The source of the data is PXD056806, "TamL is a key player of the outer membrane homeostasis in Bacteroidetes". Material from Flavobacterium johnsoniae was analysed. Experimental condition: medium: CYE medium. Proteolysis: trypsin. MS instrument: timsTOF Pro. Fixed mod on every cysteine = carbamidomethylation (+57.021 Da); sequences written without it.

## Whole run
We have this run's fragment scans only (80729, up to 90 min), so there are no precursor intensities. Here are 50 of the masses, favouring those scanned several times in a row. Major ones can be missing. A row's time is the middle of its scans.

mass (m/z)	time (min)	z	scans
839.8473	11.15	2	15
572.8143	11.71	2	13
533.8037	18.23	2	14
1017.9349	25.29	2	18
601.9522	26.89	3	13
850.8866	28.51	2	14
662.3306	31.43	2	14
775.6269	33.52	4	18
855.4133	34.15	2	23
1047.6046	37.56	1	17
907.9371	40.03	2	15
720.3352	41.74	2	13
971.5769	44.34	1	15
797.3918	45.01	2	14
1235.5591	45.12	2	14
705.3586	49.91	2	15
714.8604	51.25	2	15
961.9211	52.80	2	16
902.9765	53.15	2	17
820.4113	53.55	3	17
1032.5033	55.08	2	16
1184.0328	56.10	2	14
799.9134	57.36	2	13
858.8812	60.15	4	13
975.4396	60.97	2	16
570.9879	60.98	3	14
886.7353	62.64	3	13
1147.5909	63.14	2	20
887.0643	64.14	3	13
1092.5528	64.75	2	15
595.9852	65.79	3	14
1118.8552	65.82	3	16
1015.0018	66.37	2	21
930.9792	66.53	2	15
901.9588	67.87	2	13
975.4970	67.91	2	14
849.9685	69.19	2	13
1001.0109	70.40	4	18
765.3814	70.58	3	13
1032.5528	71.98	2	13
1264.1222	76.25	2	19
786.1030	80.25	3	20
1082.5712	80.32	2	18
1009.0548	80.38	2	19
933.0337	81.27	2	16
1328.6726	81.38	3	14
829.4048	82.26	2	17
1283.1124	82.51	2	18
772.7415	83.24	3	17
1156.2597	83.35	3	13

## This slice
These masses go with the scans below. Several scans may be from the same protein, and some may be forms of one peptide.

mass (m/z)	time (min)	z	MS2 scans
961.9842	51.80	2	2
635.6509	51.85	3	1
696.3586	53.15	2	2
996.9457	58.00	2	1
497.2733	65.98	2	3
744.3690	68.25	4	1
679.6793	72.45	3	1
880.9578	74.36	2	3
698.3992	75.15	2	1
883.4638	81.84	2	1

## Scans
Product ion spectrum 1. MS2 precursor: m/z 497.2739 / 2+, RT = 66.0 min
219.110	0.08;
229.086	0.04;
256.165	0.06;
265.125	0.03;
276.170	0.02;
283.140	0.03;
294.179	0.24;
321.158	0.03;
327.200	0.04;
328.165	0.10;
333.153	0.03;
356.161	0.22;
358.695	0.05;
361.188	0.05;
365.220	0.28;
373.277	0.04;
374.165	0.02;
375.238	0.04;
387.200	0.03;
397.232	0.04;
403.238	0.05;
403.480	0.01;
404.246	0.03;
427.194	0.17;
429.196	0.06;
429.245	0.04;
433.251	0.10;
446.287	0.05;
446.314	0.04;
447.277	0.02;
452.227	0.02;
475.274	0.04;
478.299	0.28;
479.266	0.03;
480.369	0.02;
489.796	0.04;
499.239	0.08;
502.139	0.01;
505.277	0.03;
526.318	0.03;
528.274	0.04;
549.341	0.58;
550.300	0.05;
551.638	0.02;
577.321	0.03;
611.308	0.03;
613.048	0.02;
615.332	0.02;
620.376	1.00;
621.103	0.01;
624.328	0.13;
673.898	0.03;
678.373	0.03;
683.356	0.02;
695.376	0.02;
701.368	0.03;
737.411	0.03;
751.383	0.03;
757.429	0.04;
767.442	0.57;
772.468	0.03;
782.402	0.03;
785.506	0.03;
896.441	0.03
Top hit: EPFAALAFK, probability 0.99
Protein: Elongation factor G (fusA, A0A1M5L9A9)
Ion assignments: 294.179 = y2 | 365.220 = y3 | 478.299 = y4 | 549.341 = y5 | 620.376 = y6 | 767.442 = y7 | 374.165 = b3 | 276.170 = y2-H2O | 356.161 = b3-H2O | 427.194 = b4-H2O | 611.308 = b6-H2O | 219.110 = int(FA) | 256.165 = int(AAL) | 327.200 = int(AALA) | 387.200 = int(PFAA)

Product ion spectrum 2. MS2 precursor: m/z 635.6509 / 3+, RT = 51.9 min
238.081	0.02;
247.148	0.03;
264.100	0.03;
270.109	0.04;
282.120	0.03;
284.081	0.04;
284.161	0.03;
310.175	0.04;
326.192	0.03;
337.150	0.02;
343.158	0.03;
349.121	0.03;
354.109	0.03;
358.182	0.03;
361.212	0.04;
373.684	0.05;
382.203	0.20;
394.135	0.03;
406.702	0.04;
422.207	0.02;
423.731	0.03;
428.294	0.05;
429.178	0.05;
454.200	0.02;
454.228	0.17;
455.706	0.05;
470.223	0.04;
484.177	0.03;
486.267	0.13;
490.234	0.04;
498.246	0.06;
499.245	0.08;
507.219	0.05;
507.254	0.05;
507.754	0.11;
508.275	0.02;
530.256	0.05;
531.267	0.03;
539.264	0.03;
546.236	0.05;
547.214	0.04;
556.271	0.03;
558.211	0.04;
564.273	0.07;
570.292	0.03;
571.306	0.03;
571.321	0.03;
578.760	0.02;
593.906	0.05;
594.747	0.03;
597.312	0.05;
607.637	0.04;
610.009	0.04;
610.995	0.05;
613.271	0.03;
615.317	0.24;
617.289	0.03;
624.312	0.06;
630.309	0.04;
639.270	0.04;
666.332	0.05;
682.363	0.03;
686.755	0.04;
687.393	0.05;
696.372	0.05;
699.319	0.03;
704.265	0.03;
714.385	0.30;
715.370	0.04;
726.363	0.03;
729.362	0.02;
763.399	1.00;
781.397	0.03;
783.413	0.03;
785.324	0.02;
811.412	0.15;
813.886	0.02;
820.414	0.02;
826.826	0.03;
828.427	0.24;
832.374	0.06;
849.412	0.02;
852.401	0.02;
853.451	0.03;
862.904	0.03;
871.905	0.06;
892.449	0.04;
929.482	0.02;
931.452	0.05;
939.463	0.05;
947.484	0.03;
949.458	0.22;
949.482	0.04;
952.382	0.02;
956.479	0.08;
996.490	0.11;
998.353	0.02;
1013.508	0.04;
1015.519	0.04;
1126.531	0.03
Top hit: EFKVE(-18.01)VNQGEPQVEYK, probability 0.50; alternatively E(-18.01)FKVEVNQGEPQVEYK, probability 0.40
Protein: Elongation factor G (fusA, A0A1M5L9A9)
Ion assignments (first sequence): 310.175 = y2 | 666.332 = y5 | 763.399 = y6 | 382.203 = y6(2+) | 892.449 = y7 | 949.458 = y8 | 539.264 = y9(2+) | 615.317 = b5 | 714.385 = b6 | 828.427 = b7 | 956.479 = b8 | 1013.508 = b9 | 507.254 = b9(2+) | 373.684 = y6-NH3(2+) | 931.452 = y8-H2O | 530.256 = y9-H2O(2+) | 486.267 = b4-H2O | 597.312 = b5-H2O | 696.372 = b6-H2O | 811.412 = b7-NH3 | 939.463 = b8-NH3 | 470.223 = b8-NH3(2+) | 996.490 = b9-NH3 | 498.246 = b9-H2O(2+) | 454.228 = int(EPQV) | 617.289 = int(PQVEY)

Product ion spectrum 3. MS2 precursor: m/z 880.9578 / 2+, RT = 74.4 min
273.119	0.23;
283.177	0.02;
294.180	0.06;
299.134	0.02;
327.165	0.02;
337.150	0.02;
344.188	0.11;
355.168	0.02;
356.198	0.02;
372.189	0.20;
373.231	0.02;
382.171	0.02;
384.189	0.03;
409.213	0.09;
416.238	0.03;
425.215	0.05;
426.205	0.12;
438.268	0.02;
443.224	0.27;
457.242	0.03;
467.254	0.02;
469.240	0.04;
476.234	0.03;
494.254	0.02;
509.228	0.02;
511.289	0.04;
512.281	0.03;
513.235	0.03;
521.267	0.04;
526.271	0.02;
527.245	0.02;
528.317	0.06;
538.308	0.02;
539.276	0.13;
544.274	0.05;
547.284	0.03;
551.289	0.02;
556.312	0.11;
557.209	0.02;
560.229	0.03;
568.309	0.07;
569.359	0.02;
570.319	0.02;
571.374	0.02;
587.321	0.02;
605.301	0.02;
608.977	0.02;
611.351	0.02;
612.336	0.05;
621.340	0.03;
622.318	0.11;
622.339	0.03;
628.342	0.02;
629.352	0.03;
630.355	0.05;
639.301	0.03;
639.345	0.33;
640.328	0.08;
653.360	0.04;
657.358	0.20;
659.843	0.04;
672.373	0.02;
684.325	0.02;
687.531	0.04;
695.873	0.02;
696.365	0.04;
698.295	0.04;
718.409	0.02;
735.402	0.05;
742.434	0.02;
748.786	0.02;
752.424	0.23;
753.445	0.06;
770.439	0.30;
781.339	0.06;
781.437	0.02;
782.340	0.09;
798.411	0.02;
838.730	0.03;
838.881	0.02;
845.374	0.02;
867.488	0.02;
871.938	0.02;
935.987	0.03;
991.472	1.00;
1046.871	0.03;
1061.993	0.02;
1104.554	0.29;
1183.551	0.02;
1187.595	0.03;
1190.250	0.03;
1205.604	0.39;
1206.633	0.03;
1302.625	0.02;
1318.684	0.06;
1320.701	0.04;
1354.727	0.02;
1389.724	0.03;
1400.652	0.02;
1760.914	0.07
Top hit: SNAVAITLPIGDEADFK, probability 0.99
Protein: Elongation factor G (fusA, A0A1M5L9A9)
Ion assignments: 294.180 = y2 | 409.213 = y3 | 781.339 = y7 | 991.472 = y9 | 1104.554 = y10 | 1205.604 = y11 | 1318.684 = y12 | 659.843 = y12(2+) | 1389.724 = y13 | 273.119 = b3 | 372.189 = b4 | 443.224 = b5 | 556.312 = b6 | 657.358 = b7 | 770.439 = b8 | 867.488 = b9 | 544.274 = y10-NH3(2+) | 1187.595 = y11-H2O | 355.168 = b4-NH3 | 425.215 = b5-H2O | 426.205 = b5-NH3 | 539.276 = b6-NH3 | 639.345 = b7-H2O | 640.328 = b7-NH3 | 752.424 = b8-H2O | 528.317 = a6 | 871.938 = precursor-H2O(2+) | 1760.914 = precursor

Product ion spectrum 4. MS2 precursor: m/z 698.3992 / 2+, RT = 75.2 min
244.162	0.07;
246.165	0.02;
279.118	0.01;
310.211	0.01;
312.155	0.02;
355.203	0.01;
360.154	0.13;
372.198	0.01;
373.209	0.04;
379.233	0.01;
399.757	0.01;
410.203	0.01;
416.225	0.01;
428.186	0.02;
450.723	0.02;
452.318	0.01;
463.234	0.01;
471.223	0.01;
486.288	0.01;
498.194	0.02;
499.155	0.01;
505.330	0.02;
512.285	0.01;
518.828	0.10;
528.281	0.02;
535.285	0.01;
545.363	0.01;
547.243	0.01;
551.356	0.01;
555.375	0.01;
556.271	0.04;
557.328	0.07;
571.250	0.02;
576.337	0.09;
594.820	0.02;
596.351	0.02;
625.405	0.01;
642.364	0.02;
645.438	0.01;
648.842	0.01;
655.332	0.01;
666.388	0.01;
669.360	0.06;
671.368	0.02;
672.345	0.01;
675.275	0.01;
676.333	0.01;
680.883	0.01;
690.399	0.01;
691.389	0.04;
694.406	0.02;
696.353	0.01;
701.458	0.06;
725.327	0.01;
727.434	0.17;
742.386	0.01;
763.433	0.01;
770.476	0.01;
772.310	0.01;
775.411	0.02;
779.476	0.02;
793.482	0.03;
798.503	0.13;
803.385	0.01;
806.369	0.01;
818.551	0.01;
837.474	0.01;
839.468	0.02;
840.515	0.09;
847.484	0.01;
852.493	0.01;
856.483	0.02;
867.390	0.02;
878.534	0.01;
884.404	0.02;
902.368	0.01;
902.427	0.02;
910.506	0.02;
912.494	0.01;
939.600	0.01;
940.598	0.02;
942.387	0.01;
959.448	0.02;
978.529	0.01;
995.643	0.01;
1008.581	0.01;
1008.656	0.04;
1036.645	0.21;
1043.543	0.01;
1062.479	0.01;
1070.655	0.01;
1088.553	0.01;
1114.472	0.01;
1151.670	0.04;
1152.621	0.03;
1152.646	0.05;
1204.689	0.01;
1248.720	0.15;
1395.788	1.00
Top hit: FPDPVIGIAIEPK, probability 0.99
Protein: Elongation factor G (fusA, A0A1M5L9A9)
Ion assignments: 244.162 = y2 | 373.209 = y3 | 486.288 = y4 | 557.328 = y5 | 727.434 = y7 | 840.515 = y8 | 939.600 = y9 | 1036.645 = y10 | 518.828 = y10(2+) | 1151.670 = y11 | 576.337 = y11(2+) | 1248.720 = y12 | 360.154 = b3 | 556.271 = b5 | 669.360 = b6 | 839.468 = b8 | 910.506 = b9 | 1152.621 = b11 | 355.203 = y3-H2O | 528.281 = a5 | 1395.788 = precursor | 310.211 = int(PVI) | 312.155 = int(DPV) | 551.356 = int(PVIGIA)

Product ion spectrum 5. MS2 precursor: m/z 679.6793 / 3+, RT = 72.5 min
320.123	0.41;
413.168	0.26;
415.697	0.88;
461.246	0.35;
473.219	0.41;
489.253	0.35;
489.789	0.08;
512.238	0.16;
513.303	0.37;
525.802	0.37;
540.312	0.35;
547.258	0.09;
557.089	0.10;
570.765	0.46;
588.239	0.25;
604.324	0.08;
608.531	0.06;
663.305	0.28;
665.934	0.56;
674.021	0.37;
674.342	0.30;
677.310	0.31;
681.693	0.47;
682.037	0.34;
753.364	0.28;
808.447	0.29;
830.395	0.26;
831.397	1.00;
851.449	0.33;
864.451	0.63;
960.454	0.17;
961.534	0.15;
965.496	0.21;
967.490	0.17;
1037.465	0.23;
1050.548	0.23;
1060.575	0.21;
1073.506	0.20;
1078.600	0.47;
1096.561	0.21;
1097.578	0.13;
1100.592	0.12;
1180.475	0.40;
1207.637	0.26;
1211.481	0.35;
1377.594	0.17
Top hit: GKFGDIVFTIEPADEVDGK, probability 0.60
Protein: Elongation factor G (fusA, A0A1M5L9A9), if the peptide is right
Ion assignments: 830.395 = y8 | 415.697 = y8(2+) | 864.451 = b8 | 965.496 = b9 | 1078.600 = b10 | 1207.637 = b11 | 604.324 = b11(2+) | 1060.575 = b10-H2O | 320.123 = int(FGD) | 413.168 = int(EPAD) | 512.238 = int(PADEV)

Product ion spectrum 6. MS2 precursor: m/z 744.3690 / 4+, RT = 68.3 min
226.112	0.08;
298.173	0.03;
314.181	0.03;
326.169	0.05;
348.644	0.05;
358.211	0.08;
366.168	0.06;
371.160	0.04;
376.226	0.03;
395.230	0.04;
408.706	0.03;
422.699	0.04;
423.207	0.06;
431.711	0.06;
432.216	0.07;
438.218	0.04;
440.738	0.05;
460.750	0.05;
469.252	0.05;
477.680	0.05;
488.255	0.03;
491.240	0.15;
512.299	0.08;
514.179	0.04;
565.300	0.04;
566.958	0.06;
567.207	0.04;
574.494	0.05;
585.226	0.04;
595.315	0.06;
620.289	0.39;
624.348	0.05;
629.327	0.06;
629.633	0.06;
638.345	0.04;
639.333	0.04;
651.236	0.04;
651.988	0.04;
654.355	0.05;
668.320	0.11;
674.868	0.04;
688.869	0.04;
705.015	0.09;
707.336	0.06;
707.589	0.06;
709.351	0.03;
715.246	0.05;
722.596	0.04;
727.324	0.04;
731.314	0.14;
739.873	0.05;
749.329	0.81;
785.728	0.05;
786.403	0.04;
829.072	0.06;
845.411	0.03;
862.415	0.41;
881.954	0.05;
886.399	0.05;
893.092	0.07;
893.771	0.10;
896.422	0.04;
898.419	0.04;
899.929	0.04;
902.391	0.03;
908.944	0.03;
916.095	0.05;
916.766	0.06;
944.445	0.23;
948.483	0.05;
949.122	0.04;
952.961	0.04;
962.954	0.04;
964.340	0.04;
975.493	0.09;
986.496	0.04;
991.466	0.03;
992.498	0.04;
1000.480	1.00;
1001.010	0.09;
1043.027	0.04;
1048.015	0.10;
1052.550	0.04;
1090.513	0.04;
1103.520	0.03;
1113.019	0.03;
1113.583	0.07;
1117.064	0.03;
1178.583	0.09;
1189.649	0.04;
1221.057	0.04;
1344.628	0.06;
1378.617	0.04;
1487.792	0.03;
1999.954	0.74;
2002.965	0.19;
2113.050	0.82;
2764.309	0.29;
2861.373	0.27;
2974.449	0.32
Top hit: LPSPLDKEGIEGIHPDDADLLEEDQTK, probability 0.99
Protein: Elongation factor G (fusA, A0A1M5L9A9)
Ion assignments: 376.226 = y3 | 491.240 = y4 | 620.289 = y5 | 749.329 = y6 | 862.415 = y7 | 431.711 = y7(2+) | 975.493 = y8 | 488.255 = y8(2+) | 1090.513 = y9 | 898.419 = y16(2+) | 962.954 = y17(2+) | 1048.015 = y19(2+) | 893.092 = y24(3+) | 2764.309 = y25 | 2861.373 = y26 | 298.173 = b3 | 395.230 = b4 | 440.738 = b8(2+) | 469.252 = b9(2+) | 566.958 = b16(3+) | 1999.954 = b19 | 1000.480 = b19(2+) | 2113.050 = b20 | 705.015 = b20(3+) | 1113.583 = b21(2+) | 785.728 = b22(3+) | 358.211 = y3-H2O | 731.314 = y6-H2O | 366.168 = y6-H2O(2+) | 422.699 = y7-H2O(2+) | 1103.520 = y20-H2O(2+) | 991.466 = b19-H2O(2+) | 739.873 = precursor-H2O(4+) | 2974.449 = precursor | 326.169 = int(PLD) | 514.179 = int(PDDAD) | 638.345 = int(PSPLDK)

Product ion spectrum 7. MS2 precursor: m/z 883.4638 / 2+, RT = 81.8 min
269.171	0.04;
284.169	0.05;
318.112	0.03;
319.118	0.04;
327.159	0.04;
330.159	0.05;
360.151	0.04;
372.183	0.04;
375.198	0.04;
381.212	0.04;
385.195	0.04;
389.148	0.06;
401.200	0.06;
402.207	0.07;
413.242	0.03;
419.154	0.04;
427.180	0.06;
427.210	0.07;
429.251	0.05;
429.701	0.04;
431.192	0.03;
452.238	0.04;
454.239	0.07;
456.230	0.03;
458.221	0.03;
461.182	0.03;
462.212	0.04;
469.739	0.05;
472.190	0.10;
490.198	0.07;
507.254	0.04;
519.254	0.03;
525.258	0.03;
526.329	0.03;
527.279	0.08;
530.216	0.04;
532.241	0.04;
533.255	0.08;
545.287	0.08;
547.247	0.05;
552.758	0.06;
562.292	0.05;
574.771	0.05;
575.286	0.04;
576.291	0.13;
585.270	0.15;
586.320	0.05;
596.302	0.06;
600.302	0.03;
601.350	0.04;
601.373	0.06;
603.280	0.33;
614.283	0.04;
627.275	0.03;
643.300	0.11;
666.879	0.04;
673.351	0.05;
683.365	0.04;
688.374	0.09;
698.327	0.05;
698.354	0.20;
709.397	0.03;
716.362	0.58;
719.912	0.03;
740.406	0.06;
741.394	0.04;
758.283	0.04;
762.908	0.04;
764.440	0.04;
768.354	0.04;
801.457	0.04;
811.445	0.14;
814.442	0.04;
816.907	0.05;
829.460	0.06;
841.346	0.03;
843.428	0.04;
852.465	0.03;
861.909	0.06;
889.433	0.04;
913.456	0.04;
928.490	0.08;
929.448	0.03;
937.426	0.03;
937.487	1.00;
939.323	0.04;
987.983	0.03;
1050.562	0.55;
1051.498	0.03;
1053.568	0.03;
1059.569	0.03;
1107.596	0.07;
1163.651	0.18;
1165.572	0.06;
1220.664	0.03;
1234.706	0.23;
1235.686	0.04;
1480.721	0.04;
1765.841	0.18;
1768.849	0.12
Top hit: ATIDMAIIPMLAGSSFK, probability 0.99
Protein: Elongation factor G (fusA, A0A1M5L9A9)
Ion assignments: 381.212 = y3 | 525.258 = y5 | 596.302 = y6 | 709.397 = y7 | 937.487 = y9 | 1050.562 = y10 | 1163.651 = y11 | 1234.706 = y12 | 683.365 = y13(2+) | 401.200 = b4 | 532.241 = b5 | 603.280 = b6 | 716.362 = b7 | 829.460 = b8 | 507.254 = y5-H2O | 585.270 = b6-H2O | 698.354 = b7-H2O | 811.445 = b8-H2O | 575.286 = a6 | 801.457 = a8 | 318.112 = int(DMA) | 429.251 = int(MAII) | 431.192 = int(IDMA)

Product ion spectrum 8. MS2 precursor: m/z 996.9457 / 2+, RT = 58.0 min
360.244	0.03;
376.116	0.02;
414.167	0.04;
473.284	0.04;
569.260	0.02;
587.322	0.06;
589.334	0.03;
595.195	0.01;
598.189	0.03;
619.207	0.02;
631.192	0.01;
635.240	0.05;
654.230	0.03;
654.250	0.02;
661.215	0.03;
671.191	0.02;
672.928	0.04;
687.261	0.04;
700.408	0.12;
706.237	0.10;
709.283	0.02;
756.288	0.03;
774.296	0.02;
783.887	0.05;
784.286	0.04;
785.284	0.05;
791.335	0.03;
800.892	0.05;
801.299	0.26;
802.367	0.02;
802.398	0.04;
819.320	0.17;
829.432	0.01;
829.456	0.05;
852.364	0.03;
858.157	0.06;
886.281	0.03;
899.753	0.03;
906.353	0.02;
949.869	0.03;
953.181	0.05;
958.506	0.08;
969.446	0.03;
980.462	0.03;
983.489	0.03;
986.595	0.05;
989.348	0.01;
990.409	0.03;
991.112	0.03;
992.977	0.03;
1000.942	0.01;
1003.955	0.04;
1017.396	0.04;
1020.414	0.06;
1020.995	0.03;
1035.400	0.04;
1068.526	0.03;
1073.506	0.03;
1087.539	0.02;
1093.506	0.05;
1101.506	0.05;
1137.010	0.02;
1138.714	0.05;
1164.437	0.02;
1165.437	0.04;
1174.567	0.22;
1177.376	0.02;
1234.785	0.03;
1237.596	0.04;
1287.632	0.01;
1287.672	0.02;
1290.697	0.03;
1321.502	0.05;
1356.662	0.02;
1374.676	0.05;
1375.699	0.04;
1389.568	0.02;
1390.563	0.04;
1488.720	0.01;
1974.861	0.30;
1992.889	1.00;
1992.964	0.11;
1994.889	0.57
Top hit: MEDENSISEEEINNALR, probability 0.99
Protein: Elongation factor G (fusA, A0A1M5L9A9)
Ion assignments: 473.284 = y4 | 587.322 = y5 | 700.408 = y6 | 829.456 = y7 | 958.506 = y8 | 1087.539 = y9 | 1174.567 = y10 | 1287.672 = y11 | 1374.676 = y12 | 1488.720 = y13 | 376.116 = b3 | 619.207 = b5 | 706.237 = b6 | 819.320 = b7 | 906.353 = b8 | 1035.400 = b9 | 1164.437 = b10 | 1356.662 = y12-H2O | 800.892 = y14-NH3(2+) | 801.299 = b7-H2O | 1017.396 = b9-H2O | 1992.889 = precursor

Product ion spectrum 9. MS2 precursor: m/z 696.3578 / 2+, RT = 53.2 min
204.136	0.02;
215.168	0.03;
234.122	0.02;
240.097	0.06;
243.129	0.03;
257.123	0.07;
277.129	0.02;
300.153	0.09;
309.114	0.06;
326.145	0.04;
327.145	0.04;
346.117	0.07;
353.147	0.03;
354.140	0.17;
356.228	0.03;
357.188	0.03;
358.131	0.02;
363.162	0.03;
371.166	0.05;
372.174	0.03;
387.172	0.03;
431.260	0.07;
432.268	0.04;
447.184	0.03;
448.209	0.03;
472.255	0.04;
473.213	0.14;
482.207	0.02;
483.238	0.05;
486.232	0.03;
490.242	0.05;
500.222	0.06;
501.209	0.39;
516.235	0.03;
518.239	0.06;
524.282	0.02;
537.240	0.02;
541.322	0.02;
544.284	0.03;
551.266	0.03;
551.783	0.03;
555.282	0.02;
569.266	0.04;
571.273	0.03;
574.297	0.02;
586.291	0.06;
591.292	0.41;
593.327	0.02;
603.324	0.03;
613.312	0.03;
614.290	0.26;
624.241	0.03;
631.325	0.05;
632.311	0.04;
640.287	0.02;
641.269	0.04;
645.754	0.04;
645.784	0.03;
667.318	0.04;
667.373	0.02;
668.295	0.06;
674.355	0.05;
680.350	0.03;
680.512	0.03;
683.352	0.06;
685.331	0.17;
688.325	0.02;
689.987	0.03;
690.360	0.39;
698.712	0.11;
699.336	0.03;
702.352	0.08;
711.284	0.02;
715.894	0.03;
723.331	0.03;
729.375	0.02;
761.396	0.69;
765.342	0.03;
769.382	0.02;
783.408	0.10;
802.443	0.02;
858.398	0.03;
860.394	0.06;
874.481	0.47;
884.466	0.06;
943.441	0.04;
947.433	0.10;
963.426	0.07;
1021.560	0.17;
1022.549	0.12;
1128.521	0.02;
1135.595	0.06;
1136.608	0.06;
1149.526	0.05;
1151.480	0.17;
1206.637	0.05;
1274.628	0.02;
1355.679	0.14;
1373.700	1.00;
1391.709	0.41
Top hit: QGANFLAVCGQVK, probability 0.99
Protein: Elongation factor G (fusA, A0A1M5L9A9)
Ion assignments: 431.260 = y4 | 591.292 = y5 | 690.360 = y6 | 761.396 = y7 | 874.481 = y8 | 1021.560 = y9 | 1135.595 = y10 | 1206.637 = y11 | 257.123 = b3 | 371.166 = b4 | 518.239 = b5 | 631.325 = b6 | 702.352 = b7 | 356.228 = y3-H2O | 240.097 = b3-NH3 | 354.140 = b4-NH3 | 500.222 = b5-H2O | 501.209 = b5-NH3 | 613.312 = b6-H2O | 614.290 = b6-NH3 | 685.331 = b7-NH3 | 783.408 = b8-H2O | 943.441 = b9-H2O | 1128.521 = b11-H2O | 490.242 = a5 | 603.324 = a6 | 1391.709 = precursor | 346.117 = int(CGQ) | 1136.608 = y10 isotope
Probably co-isolated: LEGM(+15.99)SYSQFMGK, 2+, precursor 697.31. Ions: 204.136 = y2 | 300.153 = b3 | 860.394 = y7 | 947.433 = y8 | 1151.480 = y10

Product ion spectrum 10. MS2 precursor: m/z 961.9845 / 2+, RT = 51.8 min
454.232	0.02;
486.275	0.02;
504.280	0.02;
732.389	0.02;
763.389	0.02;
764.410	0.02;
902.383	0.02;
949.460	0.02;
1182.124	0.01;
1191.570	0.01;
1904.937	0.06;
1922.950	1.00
Top hit: EFKVEVNQGEPQVEYK, probability 0.90
Protein: Elongation factor G (fusA, A0A1M5L9A9)
Ion assignments: 763.389 = y6 | 949.460 = y8 | 1191.570 = y10 | 504.280 = b4 | 732.389 = b6 | 1922.950 = precursor

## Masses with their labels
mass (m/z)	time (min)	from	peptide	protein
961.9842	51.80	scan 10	EFKVEVNQGEPQVEYK	fusA
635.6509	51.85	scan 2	EFKVE(-18.01)VNQGEPQVEYK (site uncertain)	fusA
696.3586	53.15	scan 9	QGANFLAVCGQVK	fusA
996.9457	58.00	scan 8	MEDENSISEEEINNALR	fusA
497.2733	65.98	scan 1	EPFAALAFK	fusA
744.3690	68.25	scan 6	LPSPLDKEGIEGIHPDDADLLEEDQTK	fusA
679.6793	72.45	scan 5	GKFGDIVFTIEPADEVDGK (uncertain)	fusA, if the peptide is right
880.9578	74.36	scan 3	SNAVAITLPIGDEADFK	fusA
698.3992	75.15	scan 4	FPDPVIGIAIEPK	fusA
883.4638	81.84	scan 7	ATIDMAIIPMLAGSSFK	fusA

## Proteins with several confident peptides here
- Scans 1, 2, 3, 4, 6, 7, 8, 9 and 10: 8 peptides of Elongation factor G (fusA, A0A1M5L9A9). These scans cover residues 151-163, 168-184, 242-258, 260-276, 291-317, 326-334, 422-434 and 487-502 of its 718 residues. Scan 5 may belong here too.